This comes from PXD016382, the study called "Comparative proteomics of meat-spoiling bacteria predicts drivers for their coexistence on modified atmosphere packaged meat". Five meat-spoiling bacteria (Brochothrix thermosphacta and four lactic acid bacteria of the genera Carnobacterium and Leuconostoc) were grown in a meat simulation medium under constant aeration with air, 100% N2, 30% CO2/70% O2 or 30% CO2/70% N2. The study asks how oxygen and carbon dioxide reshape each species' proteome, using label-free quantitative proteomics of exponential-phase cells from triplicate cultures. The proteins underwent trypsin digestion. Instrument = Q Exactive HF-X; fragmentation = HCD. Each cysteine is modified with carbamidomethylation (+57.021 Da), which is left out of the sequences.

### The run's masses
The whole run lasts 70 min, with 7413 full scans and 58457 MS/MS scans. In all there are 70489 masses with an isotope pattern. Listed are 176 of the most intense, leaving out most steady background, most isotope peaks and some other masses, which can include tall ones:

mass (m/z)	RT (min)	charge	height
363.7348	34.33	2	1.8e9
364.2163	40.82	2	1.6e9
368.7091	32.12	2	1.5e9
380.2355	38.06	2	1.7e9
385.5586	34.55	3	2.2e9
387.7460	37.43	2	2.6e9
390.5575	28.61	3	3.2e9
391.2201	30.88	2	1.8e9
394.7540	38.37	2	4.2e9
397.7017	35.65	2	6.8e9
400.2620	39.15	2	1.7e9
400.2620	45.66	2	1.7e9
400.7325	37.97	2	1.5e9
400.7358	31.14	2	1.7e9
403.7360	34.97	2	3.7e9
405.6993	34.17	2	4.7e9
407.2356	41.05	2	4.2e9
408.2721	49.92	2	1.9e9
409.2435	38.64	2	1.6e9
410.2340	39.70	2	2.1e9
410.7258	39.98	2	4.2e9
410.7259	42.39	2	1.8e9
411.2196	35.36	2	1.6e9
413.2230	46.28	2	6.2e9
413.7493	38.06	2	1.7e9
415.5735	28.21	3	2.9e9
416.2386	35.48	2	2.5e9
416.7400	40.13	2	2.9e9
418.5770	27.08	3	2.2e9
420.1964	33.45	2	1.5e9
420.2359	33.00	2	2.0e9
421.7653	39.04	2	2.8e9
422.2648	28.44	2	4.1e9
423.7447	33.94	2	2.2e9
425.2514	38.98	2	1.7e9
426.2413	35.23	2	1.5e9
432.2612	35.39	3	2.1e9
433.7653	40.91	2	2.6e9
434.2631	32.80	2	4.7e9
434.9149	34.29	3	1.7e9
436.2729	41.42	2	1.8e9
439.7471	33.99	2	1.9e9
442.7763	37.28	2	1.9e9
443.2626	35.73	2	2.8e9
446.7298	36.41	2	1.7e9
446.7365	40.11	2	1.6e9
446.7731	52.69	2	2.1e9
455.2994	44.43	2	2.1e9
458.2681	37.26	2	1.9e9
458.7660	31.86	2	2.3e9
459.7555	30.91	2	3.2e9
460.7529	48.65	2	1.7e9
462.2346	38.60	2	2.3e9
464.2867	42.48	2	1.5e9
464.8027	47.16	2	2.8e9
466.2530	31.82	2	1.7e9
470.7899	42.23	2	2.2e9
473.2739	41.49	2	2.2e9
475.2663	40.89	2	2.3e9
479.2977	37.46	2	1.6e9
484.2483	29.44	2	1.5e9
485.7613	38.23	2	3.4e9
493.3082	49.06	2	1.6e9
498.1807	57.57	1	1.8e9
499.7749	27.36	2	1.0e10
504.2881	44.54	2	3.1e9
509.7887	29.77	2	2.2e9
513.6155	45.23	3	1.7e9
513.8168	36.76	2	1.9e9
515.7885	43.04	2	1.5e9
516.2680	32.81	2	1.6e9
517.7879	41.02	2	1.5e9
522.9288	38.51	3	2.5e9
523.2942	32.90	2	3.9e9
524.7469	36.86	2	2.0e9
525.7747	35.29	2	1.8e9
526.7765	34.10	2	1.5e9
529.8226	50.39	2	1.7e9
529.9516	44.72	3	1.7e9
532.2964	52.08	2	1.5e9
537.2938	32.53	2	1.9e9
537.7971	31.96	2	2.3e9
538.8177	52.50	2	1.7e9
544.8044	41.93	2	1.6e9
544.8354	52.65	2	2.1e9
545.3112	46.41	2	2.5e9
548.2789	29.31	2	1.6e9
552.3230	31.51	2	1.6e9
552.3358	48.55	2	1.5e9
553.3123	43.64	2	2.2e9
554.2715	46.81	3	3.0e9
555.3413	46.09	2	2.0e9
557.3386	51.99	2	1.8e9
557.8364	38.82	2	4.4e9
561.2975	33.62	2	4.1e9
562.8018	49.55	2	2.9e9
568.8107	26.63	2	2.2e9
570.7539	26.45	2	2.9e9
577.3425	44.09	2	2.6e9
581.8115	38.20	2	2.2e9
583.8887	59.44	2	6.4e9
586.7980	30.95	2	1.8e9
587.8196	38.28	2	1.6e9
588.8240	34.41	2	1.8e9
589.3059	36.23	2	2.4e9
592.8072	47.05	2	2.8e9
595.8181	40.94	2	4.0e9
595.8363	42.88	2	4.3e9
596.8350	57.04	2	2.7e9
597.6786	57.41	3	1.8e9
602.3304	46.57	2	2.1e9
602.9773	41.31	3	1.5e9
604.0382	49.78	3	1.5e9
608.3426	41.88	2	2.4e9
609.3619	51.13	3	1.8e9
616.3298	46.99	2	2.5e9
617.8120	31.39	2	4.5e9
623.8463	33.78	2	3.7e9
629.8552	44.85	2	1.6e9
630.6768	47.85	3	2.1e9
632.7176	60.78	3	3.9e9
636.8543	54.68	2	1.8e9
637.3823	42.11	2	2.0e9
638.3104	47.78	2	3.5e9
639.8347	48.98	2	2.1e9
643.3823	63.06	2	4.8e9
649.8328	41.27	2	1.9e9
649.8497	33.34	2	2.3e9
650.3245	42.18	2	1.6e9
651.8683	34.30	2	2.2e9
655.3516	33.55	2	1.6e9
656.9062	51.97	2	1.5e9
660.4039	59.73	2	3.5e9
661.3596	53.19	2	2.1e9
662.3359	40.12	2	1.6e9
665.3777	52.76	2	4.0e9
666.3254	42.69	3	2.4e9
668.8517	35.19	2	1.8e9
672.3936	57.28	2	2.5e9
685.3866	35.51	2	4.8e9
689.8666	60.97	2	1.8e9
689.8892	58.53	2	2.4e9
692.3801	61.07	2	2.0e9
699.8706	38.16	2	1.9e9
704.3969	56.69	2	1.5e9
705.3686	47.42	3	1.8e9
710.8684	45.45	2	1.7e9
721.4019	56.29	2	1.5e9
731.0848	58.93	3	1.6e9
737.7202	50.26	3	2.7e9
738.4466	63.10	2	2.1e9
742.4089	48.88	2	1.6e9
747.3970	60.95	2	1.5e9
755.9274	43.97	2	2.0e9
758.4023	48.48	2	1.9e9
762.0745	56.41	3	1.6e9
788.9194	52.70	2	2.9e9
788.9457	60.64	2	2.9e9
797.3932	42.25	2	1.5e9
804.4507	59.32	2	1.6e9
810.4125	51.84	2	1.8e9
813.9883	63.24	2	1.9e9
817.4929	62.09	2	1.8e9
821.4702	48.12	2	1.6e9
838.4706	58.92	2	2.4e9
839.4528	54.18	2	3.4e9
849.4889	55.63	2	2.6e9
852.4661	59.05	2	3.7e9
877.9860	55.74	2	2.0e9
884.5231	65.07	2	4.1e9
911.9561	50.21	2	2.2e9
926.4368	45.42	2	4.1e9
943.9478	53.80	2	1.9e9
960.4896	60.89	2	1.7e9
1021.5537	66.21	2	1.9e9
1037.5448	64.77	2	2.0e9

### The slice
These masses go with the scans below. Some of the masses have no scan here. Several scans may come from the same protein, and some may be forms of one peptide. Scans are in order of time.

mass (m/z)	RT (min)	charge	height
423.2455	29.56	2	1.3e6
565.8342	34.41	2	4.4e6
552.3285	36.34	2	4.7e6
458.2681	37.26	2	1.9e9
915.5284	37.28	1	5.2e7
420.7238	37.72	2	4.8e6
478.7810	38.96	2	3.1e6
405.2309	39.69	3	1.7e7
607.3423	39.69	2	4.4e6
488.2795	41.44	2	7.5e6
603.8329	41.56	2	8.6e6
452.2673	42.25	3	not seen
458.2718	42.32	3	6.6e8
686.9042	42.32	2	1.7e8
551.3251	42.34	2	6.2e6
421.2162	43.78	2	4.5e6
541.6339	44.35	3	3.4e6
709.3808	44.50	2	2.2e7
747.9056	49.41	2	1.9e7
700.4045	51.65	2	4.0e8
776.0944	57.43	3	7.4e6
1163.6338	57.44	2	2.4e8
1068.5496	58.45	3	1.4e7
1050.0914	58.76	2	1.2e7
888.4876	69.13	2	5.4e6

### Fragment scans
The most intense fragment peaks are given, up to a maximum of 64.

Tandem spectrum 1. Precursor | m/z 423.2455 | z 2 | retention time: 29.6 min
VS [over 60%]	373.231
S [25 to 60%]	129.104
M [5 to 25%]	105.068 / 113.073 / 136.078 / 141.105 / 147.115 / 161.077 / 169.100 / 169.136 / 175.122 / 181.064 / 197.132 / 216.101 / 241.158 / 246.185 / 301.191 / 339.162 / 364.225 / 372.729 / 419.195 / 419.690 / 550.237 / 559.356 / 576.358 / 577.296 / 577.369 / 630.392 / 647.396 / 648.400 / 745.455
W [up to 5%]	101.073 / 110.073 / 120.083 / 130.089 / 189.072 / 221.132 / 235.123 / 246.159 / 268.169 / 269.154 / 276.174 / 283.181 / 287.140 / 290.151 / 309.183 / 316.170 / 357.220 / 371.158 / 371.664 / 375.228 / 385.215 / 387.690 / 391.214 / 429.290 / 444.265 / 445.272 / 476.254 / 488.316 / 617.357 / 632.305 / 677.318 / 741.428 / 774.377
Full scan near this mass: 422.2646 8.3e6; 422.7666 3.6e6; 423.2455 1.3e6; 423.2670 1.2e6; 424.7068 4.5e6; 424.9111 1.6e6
Likeliest peptide: SQAAIEVK [near certain]
Fragment matches: 129.104 y1-H2O | 630.392 y6 | 216.101 b2 | 147.115 y1 | 246.185 y2 | 559.356 y5 | 130.089 y1-NH3 | 741.428 y7-NH3 | 357.220 y3-H2O | 488.316 y4 | 375.228 y3 | 287.140 b3 | 101.073 immonium Q
Likely co-fragmented peptide: VPAFKPGK (2+), giving 197.132 b2 | 268.169 b3 | 301.191 y3 | 429.290 y4 | 576.358 y5 | 647.396 y6

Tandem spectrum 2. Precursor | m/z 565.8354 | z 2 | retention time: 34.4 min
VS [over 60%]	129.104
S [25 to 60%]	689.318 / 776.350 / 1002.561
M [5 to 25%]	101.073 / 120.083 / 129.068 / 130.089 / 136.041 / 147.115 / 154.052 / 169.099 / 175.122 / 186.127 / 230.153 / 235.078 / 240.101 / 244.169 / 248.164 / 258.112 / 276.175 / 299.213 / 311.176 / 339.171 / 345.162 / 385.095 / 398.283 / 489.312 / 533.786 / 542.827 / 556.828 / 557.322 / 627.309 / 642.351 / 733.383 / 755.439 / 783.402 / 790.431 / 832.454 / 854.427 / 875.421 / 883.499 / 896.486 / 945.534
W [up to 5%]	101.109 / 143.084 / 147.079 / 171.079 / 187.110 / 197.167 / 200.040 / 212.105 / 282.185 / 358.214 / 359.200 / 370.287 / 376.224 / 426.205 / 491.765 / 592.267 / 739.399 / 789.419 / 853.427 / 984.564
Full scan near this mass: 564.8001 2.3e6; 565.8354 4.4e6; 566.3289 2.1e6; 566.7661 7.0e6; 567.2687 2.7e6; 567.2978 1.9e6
Likeliest peptide: KGLVS(fo)EIQTK [very likely]
Fragment matches: 129.104 y1-H2O | 1002.561 y9 | 248.164 y2 | 147.115 y1 | 557.322 precursor-NH3^2 | 733.383 y6 | 832.454 y7 | 130.089 y1-NH3 | 556.828 precursor-H2O^2 | 398.283 b4 | 755.439 b7 | 883.499 b8 | 945.534 y8 | 186.127 b2 | 299.213 b3 | 489.312 y4 | 642.351 b6 | 230.153 y2-H2O | 101.073 immonium Q | 169.099 b2-NH3 | 358.214 y3-H2O | 282.185 b3-NH3 | 359.200 y3-NH3 | 376.224 y3 | 101.109 a1 | 370.287 a4

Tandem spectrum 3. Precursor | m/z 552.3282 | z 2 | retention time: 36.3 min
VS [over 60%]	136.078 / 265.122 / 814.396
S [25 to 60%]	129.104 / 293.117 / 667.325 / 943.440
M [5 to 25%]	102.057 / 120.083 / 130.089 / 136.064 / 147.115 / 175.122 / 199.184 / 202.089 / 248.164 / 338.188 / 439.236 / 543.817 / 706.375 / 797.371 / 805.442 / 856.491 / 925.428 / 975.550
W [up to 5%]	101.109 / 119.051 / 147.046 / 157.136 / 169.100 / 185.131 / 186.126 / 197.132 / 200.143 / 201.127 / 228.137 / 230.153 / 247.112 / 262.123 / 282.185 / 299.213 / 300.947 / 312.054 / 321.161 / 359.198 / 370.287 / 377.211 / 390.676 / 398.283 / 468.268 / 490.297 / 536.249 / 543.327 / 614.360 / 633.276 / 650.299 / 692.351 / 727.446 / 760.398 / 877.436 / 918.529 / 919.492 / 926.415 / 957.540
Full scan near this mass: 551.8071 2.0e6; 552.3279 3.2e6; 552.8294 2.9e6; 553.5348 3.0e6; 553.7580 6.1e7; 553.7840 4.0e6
Compared with scan 2, the neutral mass is about 27.01 Da lighter. Shared peaks include that scan's b2, b3, b4, y1 and y2. Moved by the same mass: scan 2's b8 to 856.491, y6 to 706.375, y7 to 805.442, y8 to 918.529, y9 to 975.550.
Likeliest peptide: KGLVSEIQ(deam)TK [near certain]
Fragment matches: 129.104 y1-H2O | 248.164 y2 | 975.550 y9 | 147.115 y1 | 706.375 y6 | 543.817 precursor-NH3^2 | 856.491 b8 | 805.442 y7 | 102.057 immonium E | 130.089 y1-NH3 | 186.126 b2 | 398.283 b4 | 230.153 y2-H2O | 918.529 y8 | 282.185 b3-NH3 | 543.327 precursor-H2O^2 | 957.540 b9 | 490.297 y4 | 614.360 b6 | 727.446 b7 | 359.198 y3-H2O | 377.211 y3 | 169.100 b2-NH3 | 299.213 b3 | 370.287 a4 | 101.109 a1

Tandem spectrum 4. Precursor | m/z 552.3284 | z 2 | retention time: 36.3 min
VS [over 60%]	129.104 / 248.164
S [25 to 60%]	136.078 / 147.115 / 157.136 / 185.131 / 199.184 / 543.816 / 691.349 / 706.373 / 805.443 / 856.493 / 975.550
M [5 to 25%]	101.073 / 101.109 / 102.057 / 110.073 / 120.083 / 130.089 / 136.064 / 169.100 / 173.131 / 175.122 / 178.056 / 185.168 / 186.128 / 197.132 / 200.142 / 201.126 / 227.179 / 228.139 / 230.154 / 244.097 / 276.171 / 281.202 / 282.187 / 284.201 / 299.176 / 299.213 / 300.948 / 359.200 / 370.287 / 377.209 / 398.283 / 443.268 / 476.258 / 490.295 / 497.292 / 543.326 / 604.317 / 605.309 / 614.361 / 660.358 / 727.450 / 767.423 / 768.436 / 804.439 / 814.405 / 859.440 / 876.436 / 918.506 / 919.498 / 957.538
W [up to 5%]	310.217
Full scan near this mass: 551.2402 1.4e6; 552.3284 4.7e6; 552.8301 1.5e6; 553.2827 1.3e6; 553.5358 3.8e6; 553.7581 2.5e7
The same precursor as scan 3 and at about the same time. Shared peaks include scan 3's b9, y1, y2, y3, y4, y6, y7 and y9.
Likeliest peptide: KGLVSEIQ(deam)TK [near certain]
Fragment matches: 129.104 y1-H2O | 248.164 y2 | 975.550 y9 | 147.115 y1 | 706.373 y6 | 543.816 precursor-NH3^2 | 856.493 b8 | 805.443 y7 | 130.089 y1-NH3 | 398.283 b4 | 957.538 b9 | 490.295 y4 | 543.326 precursor-H2O^2 | 230.154 y2-H2O | 727.450 b7 | 169.100 b2-NH3 | 614.361 b6 | 370.287 a4 | 377.209 y3 | 299.213 b3 | 359.200 y3-H2O | 102.057 immonium E | 282.187 b3-NH3 | 186.128 b2 | 101.109 a1 | 281.202 b3-H2O

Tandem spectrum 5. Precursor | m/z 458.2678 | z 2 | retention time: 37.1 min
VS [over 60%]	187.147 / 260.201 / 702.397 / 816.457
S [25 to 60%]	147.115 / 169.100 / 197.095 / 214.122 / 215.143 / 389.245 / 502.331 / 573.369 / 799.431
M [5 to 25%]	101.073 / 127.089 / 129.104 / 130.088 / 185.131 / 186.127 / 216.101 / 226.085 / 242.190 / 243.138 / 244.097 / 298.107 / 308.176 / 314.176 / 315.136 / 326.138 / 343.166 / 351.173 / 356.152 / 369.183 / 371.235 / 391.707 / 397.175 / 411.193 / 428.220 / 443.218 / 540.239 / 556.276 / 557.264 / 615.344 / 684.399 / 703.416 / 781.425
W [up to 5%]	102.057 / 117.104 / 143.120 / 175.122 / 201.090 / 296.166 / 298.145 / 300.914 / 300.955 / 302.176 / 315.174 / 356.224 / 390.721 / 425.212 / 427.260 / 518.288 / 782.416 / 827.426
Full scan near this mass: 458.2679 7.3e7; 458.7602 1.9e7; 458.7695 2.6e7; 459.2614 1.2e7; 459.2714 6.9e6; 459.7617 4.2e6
Likeliest peptide: VNEALEIK [near certain]
Fragment matches: 816.457 y7 | 260.201 y2 | 214.122 b2 | 573.369 y5 | 502.331 y4 | 147.115 y1 | 197.095 b2-NH3 | 799.431 y7-NH3 | 215.143 internal LE-CO | 389.245 y3 | 371.235 y3-H2O | 314.176 internal EAL | 315.136 internal NEA | 244.097 internal NE | 129.104 y1-H2O | 243.138 internal LE | 130.088 y1-NH3 | 326.138 b3-NH3 | 443.218 internal EALE | 186.127 a2 | 684.399 y6-H2O | 428.220 internal NEAL | 343.166 b3 | 397.175 b4-NH3 | 216.101 internal NE-CO | 185.131 internal AL | 242.190 y2-H2O | 226.085 internal NE-H2O | 296.166 internal EAL-H2O | 356.224 internal LEI | 201.090 internal EA | 427.260 internal ALEI | 102.057 immonium E | 315.174 a3

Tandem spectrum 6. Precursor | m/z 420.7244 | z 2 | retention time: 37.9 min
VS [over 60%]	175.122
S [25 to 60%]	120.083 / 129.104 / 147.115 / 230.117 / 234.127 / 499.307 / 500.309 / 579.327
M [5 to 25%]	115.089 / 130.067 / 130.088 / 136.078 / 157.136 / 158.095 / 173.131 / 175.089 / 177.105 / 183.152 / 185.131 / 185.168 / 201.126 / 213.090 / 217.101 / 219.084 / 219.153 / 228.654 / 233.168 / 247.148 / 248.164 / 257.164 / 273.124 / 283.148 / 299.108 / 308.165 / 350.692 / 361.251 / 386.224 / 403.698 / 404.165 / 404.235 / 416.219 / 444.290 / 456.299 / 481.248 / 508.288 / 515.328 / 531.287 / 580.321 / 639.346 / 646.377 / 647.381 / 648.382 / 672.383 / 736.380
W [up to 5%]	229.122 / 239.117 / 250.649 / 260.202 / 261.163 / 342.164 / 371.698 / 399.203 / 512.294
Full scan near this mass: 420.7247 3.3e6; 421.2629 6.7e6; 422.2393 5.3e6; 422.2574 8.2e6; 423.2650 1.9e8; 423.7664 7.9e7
Likeliest peptide: NFAM(ox)LTK [near certain]
Fragment matches: 120.083 immonium F | 234.127 a2 | 129.104 y1-H2O | 579.327 y5 | 147.115 y1 | 515.328 y5-CH4SO | 130.088 y1-NH3 | 508.288 y4 | 248.164 y2 | 444.290 y4-CH4SO | 361.251 y3

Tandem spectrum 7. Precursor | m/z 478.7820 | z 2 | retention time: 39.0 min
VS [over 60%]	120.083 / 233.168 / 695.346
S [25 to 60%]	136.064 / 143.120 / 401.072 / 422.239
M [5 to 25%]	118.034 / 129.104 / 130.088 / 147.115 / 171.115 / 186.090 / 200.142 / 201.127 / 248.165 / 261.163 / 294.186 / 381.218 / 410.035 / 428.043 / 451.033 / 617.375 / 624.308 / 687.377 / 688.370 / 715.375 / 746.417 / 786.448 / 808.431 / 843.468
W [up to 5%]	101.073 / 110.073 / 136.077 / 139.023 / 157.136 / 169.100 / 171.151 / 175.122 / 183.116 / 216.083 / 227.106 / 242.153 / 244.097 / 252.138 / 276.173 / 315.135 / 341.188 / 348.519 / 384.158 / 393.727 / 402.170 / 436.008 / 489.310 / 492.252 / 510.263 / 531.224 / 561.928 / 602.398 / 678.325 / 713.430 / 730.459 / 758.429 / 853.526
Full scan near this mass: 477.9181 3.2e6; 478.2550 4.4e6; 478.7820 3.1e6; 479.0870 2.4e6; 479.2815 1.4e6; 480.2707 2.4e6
Likeliest peptide: GLVS(-h2o)EIQTK [long shot] or GLVSE(-h2o)IQTK [long shot]
Same sequence; the site is what is uncertain.
Fragment matches (top candidate): 143.120 a2 | 129.104 y1-H2O | 687.377 y6 | 147.115 y1 | 171.115 b2 | 786.448 y7 | 130.088 y1-NH3 | 248.165 y2 | 393.727 y7^2 | 489.310 y4 | 101.073 immonium Q

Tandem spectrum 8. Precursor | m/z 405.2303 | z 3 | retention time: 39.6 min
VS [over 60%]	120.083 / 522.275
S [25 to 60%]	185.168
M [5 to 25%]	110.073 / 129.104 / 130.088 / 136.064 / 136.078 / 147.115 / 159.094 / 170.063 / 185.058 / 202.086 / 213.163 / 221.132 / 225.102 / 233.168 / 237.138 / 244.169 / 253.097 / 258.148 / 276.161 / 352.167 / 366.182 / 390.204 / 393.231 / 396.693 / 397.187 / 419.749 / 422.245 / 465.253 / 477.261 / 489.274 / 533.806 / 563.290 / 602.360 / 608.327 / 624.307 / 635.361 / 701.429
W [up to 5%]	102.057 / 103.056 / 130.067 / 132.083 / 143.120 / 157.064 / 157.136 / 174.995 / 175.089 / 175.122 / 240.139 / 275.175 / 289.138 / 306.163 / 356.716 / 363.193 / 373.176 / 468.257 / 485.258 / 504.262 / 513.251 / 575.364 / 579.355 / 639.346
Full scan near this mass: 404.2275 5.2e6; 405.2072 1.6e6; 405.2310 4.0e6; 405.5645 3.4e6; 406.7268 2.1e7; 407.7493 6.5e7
Likeliest peptide: FIDHVLVNEK [near certain]
Fragment matches: 120.083 immonium F | 147.115 y1 | 129.104 y1-H2O | 602.360 y5 | 419.749 y7^2 | 233.168 a2 | 130.088 y1-NH3 | 477.261 y8^2 | 110.073 immonium H | 258.148 y2-H2O | 701.429 y6 | 390.204 y3 | 489.274 y4 | 366.182 internal IDH | 352.167 internal DHV | 533.806 y9^2 | 465.253 internal IDHV | 276.161 y2 | 513.251 b4 | 102.057 immonium E | 485.258 a4 | 373.176 y3-NH3 | 468.257 y8-H2O^2

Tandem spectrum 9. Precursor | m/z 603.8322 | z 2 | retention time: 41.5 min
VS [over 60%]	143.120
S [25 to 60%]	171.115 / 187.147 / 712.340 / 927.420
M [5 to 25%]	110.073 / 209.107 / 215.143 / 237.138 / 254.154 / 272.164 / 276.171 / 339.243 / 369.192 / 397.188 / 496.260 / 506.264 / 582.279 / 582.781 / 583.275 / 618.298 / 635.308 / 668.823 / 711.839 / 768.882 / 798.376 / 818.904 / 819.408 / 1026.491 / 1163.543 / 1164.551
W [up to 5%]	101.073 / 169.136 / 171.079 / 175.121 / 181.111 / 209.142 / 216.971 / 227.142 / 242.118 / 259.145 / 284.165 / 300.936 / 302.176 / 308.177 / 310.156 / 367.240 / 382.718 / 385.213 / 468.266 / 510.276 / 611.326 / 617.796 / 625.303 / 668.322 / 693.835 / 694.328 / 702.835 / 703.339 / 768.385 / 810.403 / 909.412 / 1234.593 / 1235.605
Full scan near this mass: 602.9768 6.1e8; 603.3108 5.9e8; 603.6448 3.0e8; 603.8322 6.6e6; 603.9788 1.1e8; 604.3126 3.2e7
Likeliest peptide: no peptide assigned

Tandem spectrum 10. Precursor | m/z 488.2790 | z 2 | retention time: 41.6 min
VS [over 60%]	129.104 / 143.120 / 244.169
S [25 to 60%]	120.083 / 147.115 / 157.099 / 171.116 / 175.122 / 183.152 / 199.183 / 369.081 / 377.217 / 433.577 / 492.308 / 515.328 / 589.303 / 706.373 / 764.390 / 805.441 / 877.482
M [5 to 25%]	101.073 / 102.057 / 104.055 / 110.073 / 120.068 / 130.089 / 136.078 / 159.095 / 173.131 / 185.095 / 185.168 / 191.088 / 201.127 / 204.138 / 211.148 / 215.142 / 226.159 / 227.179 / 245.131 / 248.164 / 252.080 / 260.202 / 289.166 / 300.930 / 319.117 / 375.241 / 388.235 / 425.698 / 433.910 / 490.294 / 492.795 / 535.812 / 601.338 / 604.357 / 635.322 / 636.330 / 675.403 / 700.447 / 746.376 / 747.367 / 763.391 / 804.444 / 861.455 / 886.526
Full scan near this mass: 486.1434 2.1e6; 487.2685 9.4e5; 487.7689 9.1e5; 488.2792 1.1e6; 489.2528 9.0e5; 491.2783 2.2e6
Relative to scan 3, this peptide measures about 128.10 Da lighter. The peaks in common include that scan's y1, y2, y4, y6 and y7. Shifted by that mass: scan 3's b3 to 171.116 (b2 here).
Likeliest peptide: GLVSEIQ(deam)TK [near certain]
Fragment matches: 143.120 a2 | 129.104 y1-H2O | 706.373 y6 | 171.116 b2 | 147.115 y1 | 805.441 y7 | 248.164 y2 | 130.089 y1-NH3 | 102.057 immonium E | 490.294 y4

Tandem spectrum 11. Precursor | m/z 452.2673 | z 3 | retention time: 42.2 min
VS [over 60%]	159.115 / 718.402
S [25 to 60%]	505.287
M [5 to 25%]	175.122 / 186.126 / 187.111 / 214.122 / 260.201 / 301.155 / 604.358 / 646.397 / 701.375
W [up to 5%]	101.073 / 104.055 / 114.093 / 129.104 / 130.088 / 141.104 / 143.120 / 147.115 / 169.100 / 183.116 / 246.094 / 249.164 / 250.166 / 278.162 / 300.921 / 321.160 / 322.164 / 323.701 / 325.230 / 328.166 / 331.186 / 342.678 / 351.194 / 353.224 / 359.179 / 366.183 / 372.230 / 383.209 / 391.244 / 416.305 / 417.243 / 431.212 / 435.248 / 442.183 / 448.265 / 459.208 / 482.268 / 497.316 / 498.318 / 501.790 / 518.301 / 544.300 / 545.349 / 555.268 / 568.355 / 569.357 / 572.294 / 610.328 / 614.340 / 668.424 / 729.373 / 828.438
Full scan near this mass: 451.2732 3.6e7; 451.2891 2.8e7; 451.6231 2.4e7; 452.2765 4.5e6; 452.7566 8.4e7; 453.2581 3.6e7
Likeliest peptide: GLT(-h2o)VEQVTELRK [long shot]
Fragment matches: 646.397 y5 | 147.115 y1 | 545.349 y4 | 610.328 b6 | 129.104 y1-H2O | 325.230 a4 | 416.305 y3 | 130.088 y1-NH3 | 353.224 b4 | 323.701 y5^2 | 482.268 b5 | 101.073 immonium Q | 143.120 a2 | 501.790 y8^2

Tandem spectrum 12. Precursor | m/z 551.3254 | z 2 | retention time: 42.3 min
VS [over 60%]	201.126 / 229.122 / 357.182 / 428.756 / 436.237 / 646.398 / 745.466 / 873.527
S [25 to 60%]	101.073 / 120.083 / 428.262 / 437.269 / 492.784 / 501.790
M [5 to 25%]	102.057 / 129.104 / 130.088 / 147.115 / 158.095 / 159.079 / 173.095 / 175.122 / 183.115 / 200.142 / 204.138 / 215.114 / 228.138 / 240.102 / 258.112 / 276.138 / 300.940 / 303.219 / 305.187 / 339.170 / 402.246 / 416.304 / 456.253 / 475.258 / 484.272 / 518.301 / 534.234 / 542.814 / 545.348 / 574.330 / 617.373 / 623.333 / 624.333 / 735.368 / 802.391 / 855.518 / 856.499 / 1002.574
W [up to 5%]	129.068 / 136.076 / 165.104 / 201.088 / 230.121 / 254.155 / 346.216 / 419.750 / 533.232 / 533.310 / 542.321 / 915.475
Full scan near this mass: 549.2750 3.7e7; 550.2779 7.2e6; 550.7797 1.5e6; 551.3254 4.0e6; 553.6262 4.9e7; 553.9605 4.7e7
Likeliest peptide: VEQVTELRK [near certain]
Fragment matches: 646.398 y5 | 201.126 a2 | 745.466 y6 | 873.527 y7 | 229.122 b2 | 357.182 b3 | 428.756 y7-NH3^2 | 428.262 y7-H2O^2 | 101.073 immonium Q | 501.790 y8^2 | 437.269 y7^2 | 492.784 y8-H2O^2 | 416.304 y3 | 545.348 y4 | 856.499 y7-NH3 | 129.104 y1-H2O | 1002.574 y8 | 147.115 y1 | 258.112 internal EQ | 240.102 internal EQ-H2O | 200.142 internal QV-CO | 102.057 immonium E | 228.138 internal QV | 303.219 y2 | 456.253 b4 | 339.170 b3-H2O | 855.518 y7-H2O | 130.088 y1-NH3 | 542.814 precursor-NH3^2 | 542.321 precursor-H2O^2

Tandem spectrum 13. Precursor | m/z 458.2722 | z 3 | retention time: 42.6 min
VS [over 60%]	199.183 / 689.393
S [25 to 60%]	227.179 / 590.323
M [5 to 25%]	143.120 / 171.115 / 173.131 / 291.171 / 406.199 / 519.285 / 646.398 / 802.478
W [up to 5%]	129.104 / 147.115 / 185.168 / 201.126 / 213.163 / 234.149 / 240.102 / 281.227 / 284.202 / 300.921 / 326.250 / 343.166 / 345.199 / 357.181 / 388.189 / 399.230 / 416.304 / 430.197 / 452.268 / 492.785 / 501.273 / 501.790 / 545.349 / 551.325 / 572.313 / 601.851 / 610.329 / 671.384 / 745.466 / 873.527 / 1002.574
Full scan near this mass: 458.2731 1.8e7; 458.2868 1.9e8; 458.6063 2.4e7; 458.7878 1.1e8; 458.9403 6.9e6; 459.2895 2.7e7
Against scan 12, the neutral mass is about 271.16 Da heavier. The two peak together, so the shorter may have broken off the longer in the ion source. Shared peaks include scan 12's y1, y3, y4, y5, y6, y7, y8 and y8^2.
Likeliest peptide: GLTVEQVTELRK [very likely]
Fragment matches: 143.120 a2 | 171.115 b2 | 646.398 y5 | 501.790 y8^2 | 601.851 y10^2 | 1002.574 y8 | 492.785 y8-H2O^2 | 545.349 y4 | 745.466 y6 | 147.115 y1 | 129.104 y1-H2O | 873.527 y7 | 416.304 y3 | 452.268 precursor-H2O^3 | 551.325 y9^2 | 610.329 b6-H2O
Likely co-fragmented peptide: ILVAIDGSK (2+), giving 227.179 b2 | 234.149 y2 | 291.171 y3 | 326.250 b3 | 406.199 y4 | 519.285 y5 | 590.323 y6 | 689.393 y7 | 802.478 y8

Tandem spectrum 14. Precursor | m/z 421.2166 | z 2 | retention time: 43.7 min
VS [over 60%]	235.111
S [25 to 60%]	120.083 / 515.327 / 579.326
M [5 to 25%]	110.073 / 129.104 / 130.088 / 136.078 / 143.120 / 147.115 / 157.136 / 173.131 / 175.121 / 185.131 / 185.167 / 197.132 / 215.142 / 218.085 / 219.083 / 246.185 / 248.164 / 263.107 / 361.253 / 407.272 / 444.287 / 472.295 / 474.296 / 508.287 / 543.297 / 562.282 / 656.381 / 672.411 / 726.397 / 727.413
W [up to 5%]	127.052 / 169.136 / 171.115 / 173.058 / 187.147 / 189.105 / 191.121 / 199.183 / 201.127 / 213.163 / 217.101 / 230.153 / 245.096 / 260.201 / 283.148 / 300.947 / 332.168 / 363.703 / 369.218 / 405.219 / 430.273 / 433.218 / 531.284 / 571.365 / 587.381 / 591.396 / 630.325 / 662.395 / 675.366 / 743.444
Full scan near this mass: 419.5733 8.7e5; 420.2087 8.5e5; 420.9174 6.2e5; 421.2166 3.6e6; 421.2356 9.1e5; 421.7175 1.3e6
Relative to scan 6, this peptide measures about 0.98 Da heavier. Recurring here: scan 6's y1, y2, y3, y4 and y5.
Likeliest peptide: N(deam)FAM(ox)LTK [near certain]
Fragment matches: 235.111 a2 | 120.083 immonium F | 579.326 y5 | 515.327 y5-CH4SO | 147.115 y1 | 129.104 y1-H2O | 263.107 b2 | 130.088 y1-NH3 | 248.164 y2 | 508.287 y4 | 361.253 y3 | 726.397 y6 | 444.287 y4-CH4SO | 219.083 internal AM(ox) | 197.132 internal LT-H2O | 215.142 internal LT | 245.096 b2-H2O | 662.395 y6-CH4SO | 332.168 internal AM(ox)L | 187.147 internal LT-CO | 230.153 y2-H2O | 433.218 internal AM(ox)LT | 363.703 y6^2

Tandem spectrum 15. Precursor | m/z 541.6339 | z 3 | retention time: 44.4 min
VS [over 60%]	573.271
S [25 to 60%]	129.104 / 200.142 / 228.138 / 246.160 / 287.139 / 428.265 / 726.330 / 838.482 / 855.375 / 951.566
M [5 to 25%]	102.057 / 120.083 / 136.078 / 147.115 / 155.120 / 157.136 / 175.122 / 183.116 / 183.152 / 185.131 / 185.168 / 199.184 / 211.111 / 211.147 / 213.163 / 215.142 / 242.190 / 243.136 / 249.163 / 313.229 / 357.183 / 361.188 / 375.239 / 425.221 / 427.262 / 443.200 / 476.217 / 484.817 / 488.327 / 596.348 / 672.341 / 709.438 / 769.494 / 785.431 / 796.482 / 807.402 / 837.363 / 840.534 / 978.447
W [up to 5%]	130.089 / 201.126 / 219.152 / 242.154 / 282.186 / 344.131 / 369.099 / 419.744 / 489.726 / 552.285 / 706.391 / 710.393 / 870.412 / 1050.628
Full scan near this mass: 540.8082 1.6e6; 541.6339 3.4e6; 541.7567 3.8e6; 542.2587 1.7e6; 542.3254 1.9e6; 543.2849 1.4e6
Likeliest peptide: KPIEQLEIVPDDAR [very likely]
Fragment matches: 573.271 y5 | 246.160 y2 | 838.482 b7 | 287.139 y5^2 | 951.566 b8 | 361.188 y3 | 709.438 b6 | 175.122 y1 | 672.341 y6 | 596.348 b5 | 102.057 immonium E | 476.217 y4 | 785.431 y7 | 1050.628 b9 | 419.744 b7^2
Likely co-fragmented peptide: NLEWDSYR (2+), giving 228.138 b2 | 357.183 b3 | 425.221 y3 | 726.330 y5 | 855.375 y6

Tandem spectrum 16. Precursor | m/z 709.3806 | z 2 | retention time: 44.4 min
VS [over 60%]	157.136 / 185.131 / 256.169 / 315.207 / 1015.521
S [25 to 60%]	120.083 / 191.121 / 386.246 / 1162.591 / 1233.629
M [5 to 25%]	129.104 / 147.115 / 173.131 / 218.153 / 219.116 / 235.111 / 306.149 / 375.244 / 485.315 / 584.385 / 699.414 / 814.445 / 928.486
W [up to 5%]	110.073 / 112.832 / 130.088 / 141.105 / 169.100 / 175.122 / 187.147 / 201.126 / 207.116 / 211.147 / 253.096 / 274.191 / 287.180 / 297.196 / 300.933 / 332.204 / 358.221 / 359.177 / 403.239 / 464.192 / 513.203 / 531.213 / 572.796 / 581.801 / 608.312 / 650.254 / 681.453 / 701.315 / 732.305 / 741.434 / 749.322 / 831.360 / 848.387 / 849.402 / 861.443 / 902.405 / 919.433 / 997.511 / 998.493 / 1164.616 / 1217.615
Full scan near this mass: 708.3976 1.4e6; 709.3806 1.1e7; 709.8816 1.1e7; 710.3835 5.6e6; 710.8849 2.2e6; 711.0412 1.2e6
Likeliest peptide: AIAFSNDDVVAPAK [near certain]
Fragment matches: 157.136 a2 | 185.131 b2 | 315.207 y3 | 256.169 b3 | 1015.521 y10 | 386.246 y4 | 1233.629 y12 | 1162.591 y11 | 191.121 internal AF-CO | 120.083 immonium F | 928.486 y9 | 485.315 y5 | 219.116 internal AF | 814.445 y8 | 147.115 y1 | 699.414 y7 | 375.244 a4 | 584.385 y6 | 218.153 y2 | 129.104 y1-H2O | 306.149 internal AFS | 235.111 internal FS | 201.126 y2-NH3 | 608.312 y12-H2O^2 | 581.801 y11^2 | 207.116 internal FS-CO | 403.239 b4 | 169.100 internal AP | 130.088 y1-NH3 | 998.493 y10-NH3 | 572.796 y11-H2O^2 | 141.105 internal AP-CO | 997.511 y10-H2O | 297.196 y3-H2O | 332.204 internal IAF

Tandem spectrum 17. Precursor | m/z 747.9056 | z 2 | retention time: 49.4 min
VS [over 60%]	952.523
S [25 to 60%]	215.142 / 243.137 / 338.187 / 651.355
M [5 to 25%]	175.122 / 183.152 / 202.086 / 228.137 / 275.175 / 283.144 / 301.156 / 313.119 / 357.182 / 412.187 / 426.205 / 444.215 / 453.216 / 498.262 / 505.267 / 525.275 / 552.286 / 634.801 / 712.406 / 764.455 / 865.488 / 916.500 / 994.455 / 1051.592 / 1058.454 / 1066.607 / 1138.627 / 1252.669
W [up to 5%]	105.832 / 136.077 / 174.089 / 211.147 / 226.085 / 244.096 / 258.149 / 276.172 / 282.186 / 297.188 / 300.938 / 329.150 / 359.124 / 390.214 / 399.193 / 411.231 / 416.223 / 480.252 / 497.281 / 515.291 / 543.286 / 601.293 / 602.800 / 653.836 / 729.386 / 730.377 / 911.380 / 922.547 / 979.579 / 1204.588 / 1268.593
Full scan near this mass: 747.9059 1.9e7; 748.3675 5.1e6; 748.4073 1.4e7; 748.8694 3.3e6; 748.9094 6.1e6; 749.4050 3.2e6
Likeliest peptide: LENSVSTIVVDYR [near certain]
Fragment matches: 952.523 y8 | 338.187 y2 | 243.137 b2 | 651.355 y5 | 215.142 a2 | 865.488 y7 | 1051.592 y9 | 1252.669 y11 | 426.205 b4-H2O | 1138.627 y10 | 357.182 b3 | 552.286 y4 | 453.216 y3 | 444.215 b4 | 525.275 b5-H2O | 301.156 internal NSV | 202.086 internal NS | 175.122 y1 | 283.144 internal NSV-H2O | 515.291 a5 | 543.286 b5 | 244.096 internal EN | 416.223 a4 | 174.089 internal NS-CO | 136.077 immonium Y | 226.085 internal EN-H2O
Likely co-fragmented peptide: LNPIFM(ox)MQDSGAR (2+), giving 228.137 b2 | 390.214 y4 | 911.380 y8 | 1058.454 y9 | 1268.593 y11

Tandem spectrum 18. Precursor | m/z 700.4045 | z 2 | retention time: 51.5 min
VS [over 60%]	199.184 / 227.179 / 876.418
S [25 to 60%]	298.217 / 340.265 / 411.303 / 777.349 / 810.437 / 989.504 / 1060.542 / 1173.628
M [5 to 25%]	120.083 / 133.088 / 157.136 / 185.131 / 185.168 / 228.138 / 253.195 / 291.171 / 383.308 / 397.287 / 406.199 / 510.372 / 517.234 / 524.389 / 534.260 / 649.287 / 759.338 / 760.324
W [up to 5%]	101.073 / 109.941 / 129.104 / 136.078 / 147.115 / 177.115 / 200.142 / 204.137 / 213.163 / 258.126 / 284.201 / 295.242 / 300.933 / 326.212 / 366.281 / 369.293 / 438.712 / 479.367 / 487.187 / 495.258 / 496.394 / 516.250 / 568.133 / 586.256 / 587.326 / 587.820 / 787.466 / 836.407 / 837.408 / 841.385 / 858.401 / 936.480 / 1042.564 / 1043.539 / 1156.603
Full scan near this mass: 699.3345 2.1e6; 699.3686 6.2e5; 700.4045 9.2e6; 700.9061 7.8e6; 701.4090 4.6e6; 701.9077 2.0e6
Likeliest peptide: LILAIVQDQDSGK [near certain]
Fragment matches: 227.179 b2 | 199.184 a2 | 876.418 y8 | 411.303 b4 | 989.504 y9 | 1060.542 y10 | 1173.628 y11 | 340.265 b3 | 298.217 internal ILA | 777.349 y7 | 649.287 y6 | 185.131 internal LA | 760.324 y7-NH3 | 383.308 a4 | 534.260 y5 | 157.136 internal LA-CO | 397.287 internal LAIV | 406.199 y4 | 524.389 b5 | 291.171 y3 | 759.338 y7-H2O | 517.234 y5-NH3 | 185.168 internal IV-CO | 228.138 internal VQ | 213.163 internal IV | 496.394 a5 | 129.104 y1-H2O | 200.142 internal VQ-CO | 204.137 y2 | 147.115 y1 | 495.258 y9^2 | 858.401 y8-H2O | 487.187 internal QDQD | 101.073 immonium Q | 438.712 y8^2 | 284.201 internal AIV | 516.250 y5-H2O | 1156.603 y11-NH3

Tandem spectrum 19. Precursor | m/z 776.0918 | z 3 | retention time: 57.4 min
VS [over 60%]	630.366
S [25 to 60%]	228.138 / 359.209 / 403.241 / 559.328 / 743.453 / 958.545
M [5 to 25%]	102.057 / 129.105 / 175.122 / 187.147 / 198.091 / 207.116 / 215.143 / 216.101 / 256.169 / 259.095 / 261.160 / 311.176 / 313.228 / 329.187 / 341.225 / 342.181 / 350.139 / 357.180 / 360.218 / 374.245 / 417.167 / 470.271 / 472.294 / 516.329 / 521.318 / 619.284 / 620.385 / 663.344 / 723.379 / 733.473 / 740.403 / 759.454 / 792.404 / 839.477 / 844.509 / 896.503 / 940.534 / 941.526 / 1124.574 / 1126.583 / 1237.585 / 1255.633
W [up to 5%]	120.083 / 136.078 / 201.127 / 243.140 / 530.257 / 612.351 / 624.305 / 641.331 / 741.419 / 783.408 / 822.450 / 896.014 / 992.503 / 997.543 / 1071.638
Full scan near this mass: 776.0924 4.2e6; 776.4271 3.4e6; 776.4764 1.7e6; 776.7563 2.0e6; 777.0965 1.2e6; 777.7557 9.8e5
Likeliest peptide: AGVIEGNVVSAEEINTIASLPSR [near certain]
Fragment matches: 630.366 y6 | 359.209 y3 | 559.328 y5 | 958.545 y9 | 743.453 y7 | 228.138 b3 | 472.294 y4 | 740.403 b8 | 1255.633 b13 | 839.477 b9 | 723.379 b8-NH3 | 341.225 b4 | 940.534 y9-H2O | 102.057 immonium E | 941.526 y9-NH3 | 313.228 a4 | 357.180 internal EIN | 342.181 y3-NH3 | 175.122 y1 | 417.167 internal SAEE | 216.101 internal NT | 311.176 internal INT-H2O | 198.091 internal NT-H2O | 187.147 internal TI-CO | 215.143 internal TI | 470.271 b5 | 259.095 internal EE | 329.187 internal INT | 1126.583 b12 | 612.351 y6-H2O | 641.331 b7 | 822.450 b9-NH3 | 624.305 b7-NH3 | 1071.638 y10 | 201.127 internal SL | 997.543 b11

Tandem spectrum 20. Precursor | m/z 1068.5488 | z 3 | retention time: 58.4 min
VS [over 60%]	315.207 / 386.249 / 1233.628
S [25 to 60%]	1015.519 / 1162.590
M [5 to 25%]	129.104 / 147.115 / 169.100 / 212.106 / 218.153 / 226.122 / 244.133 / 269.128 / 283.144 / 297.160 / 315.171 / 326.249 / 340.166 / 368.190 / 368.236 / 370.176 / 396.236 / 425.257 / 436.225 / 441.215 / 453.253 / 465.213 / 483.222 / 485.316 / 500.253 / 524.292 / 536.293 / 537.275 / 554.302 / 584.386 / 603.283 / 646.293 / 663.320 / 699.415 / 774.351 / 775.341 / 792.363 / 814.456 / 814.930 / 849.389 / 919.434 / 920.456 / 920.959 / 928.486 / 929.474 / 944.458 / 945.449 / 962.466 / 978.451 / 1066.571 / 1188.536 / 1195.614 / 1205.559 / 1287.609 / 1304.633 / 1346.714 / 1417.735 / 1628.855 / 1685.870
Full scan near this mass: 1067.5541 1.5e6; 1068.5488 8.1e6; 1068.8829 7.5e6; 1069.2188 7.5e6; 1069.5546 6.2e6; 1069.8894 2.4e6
Compared with scan 16, this peptide measures about 1785.88 Da heavier. Shared peaks include that scan's y4, y5, y6, y7, y9, y10, y11 and y12.
Likeliest peptide: AATAANYEGLNEVLTGPNAIAFSNDDVVAPAK [near certain]
Fragment matches: 315.207 y3 | 1233.628 y12 | 386.249 y4 | 1162.590 y11 | 1015.519 y10 | 1346.714 y13 | 485.316 y5 | 283.144 internal PNA | 1205.559 b12 | 928.486 y9 | 340.166 internal GPNA | 147.115 y1 | 297.160 b4-H2O | 646.293 b7-NH3 | 212.106 internal PN | 663.320 b7 | 483.222 b6-NH3 | 1304.633 b13 | 814.930 y16^2 | 244.133 b3 | 962.466 b10 | 792.363 b8 | 1628.855 y16 | 315.171 b4 | 500.253 b6 | 226.122 b3-H2O | 218.153 y2 | 775.341 b8-NH3 | 269.128 internal GPN | 1287.609 b13-NH3 | 1685.870 y17 | 699.415 y7 | 945.449 b10-NH3 | 169.100 internal AP | 129.104 y1-H2O | 774.351 b8-H2O | 584.386 y6 | 370.176 internal TGPN | 1188.536 b12-NH3 | 849.389 b9 | 944.458 b10-H2O | 368.236 y4-H2O

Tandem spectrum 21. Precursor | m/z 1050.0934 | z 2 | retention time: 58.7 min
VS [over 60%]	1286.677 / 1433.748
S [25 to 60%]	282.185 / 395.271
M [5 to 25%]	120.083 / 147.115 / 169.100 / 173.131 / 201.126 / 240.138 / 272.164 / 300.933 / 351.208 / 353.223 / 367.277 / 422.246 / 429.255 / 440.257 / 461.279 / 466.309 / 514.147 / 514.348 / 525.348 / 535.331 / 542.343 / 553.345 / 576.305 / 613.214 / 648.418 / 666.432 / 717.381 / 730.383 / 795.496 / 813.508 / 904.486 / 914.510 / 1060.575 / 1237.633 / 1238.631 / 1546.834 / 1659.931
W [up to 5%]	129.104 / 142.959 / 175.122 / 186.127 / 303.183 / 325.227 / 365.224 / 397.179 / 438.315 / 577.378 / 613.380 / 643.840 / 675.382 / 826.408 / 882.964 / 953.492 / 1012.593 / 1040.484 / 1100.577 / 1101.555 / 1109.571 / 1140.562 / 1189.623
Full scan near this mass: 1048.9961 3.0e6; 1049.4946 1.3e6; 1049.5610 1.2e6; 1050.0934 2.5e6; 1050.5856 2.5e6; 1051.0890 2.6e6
Likeliest peptide: TVAPALIFPEGVTQVDSNIK [near certain]
Fragment matches: 1286.677 y12 | 1433.748 y13 | 282.185 internal PAL | 395.271 internal PALI | 1546.834 y14 | 535.331 b6-H2O | 169.100 internal AP | 553.345 b6 | 542.343 internal PALIF | 201.126 b2 | 353.223 internal APAL | 648.418 b7-H2O | 666.432 b7 | 904.486 y8 | 914.510 y17^2 | 1060.575 y10 | 717.381 y13^2 | 240.138 internal APA | 173.131 a2 | 440.257 b5 | 272.164 b3 | 147.115 y1 | 351.208 b4-H2O | 461.279 y4 | 795.496 b8-H2O | 576.305 y5 | 422.246 b5-H2O | 525.348 a6 | 1659.931 y15 | 120.083 immonium F | 813.508 b8 | 675.382 y6 | 1189.623 y11 | 129.104 y1-H2O | 643.840 y12^2

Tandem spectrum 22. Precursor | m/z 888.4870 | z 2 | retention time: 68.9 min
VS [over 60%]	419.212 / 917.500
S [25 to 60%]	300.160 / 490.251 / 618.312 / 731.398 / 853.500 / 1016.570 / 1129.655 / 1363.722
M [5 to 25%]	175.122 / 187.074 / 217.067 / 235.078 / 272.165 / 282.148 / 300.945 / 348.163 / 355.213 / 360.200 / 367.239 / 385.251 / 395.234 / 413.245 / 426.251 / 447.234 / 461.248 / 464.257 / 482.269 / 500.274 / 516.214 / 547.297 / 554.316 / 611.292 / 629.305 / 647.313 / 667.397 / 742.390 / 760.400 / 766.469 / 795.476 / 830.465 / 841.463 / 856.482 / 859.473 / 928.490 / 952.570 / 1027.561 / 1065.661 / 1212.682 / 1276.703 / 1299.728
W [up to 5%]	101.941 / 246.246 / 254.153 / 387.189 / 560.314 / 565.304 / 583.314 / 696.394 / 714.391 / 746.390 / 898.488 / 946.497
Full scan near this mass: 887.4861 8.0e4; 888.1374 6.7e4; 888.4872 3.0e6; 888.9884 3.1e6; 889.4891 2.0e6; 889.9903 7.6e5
Likeliest peptide: EGLLSM(ox)LVSVLQAPM(ox)R [near certain]
Fragment matches: 917.500 y8 | 419.212 y3 | 731.398 y6 | 1016.570 y9 | 300.160 b3 | 490.251 y4 | 853.500 y8-CH4SO | 618.312 y5 | 1129.655 y10 | 1363.722 y12 | 1299.728 y12-CH4SO | 952.570 y9-CH4SO | 830.465 y7 | 187.074 b2 | 629.305 b6-H2O | 742.390 b7-H2O | 355.213 y3-CH4SO | 667.397 y6-CH4SO | 348.163 internal LSM(ox) | 760.400 b7 | 859.473 b8 | 1065.661 y10-CH4SO | 1276.703 y11 | 554.316 y5-CH4SO | 395.234 b4-H2O | 647.313 b6 | 841.463 b8-H2O | 426.251 y4-CH4SO | 482.269 b5-H2O | 447.234 internal SM(ox)LV | 235.078 internal SM(ox) | 282.148 b3-H2O | 856.482 precursor-CH4SO^2 | 928.490 b9-H2O | 461.248 internal LLSM(ox) | 413.245 b4 | 766.469 y7-CH4SO | 175.122 y1 | 385.251 a4 | 217.067 internal SM(ox)-H2O | 360.200 internal M(ox)LV | 1027.561 b10-H2O | 500.274 b5 | 272.165 a3 | 795.476 b8-CH4SO | 946.497 b9 | 583.314 b6-CH4SO

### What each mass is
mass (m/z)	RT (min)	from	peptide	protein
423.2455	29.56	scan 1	SQAAIEVK	rplJ
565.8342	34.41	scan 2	KGLVS(fo)EIQTK	rplJ
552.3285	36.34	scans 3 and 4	KGLVSEIQ(deam)TK	rplJ
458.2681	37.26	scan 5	VNEALEIK	rplJ
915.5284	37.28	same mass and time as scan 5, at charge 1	VNEALEIK	rplJ
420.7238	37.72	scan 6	NFAM(ox)LTK	rplJ
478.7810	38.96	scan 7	GLVS(-h2o)EIQTK (only a guess)	rplJ, if the peptide is right
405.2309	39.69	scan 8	FIDHVLVNEK	mgfK
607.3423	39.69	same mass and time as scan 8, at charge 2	FIDHVLVNEK	mgfK
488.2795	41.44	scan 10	GLVSEIQ(deam)TK	rplJ
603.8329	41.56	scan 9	no label	-
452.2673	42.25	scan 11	GLT(-h2o)VEQVTELRK (only a guess)	rplJ, if the peptide is right
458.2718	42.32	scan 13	GLTVEQVTELRK	rplJ
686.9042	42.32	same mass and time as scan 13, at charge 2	GLTVEQVTELRK	rplJ
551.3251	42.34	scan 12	VEQVTELRK	rplJ
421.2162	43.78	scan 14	N(deam)FAM(ox)LTK	rplJ
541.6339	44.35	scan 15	KPIEQLEIVPDDAR	mgfK
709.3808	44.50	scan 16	AIAFSNDDVVAPAK	rplJ
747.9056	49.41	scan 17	LENSVSTIVVDYR	rplJ
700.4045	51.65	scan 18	LILAIVQDQDSGK	darA
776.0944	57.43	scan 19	AGVIEGNVVSAEEINTIASLPSR	rplJ
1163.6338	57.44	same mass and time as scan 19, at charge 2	AGVIEGNVVSAEEINTIASLPSR	rplJ
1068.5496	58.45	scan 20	AATAANYEGLNEVLTGPNAIAFSNDDVVAPAK	rplJ
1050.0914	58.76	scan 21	TVAPALIFPEGVTQVDSNIK	mgfK
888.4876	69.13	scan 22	EGLLSM(ox)LVSVLQAPM(ox)R	rplJ

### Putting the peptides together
- Scans 1, 2, 3, 4, 5, 6, 10, 12, 13, 14, 16, 17, 19, 20 and 22: 12 peptides of Large ribosomal subunit protein uL10 (rplJ, A0A1D2L463). These scans cover residues 3-45, 65-96 and 104-157 of its 168 residues. Scans 7 and 11 may belong here too.
- Scans 8, 15 and 21: 3 peptides of Gluconeogenesis factor (mgfK, A0A291KGG2). These scans cover residues 157-170 and 249-278 of its 321 residues.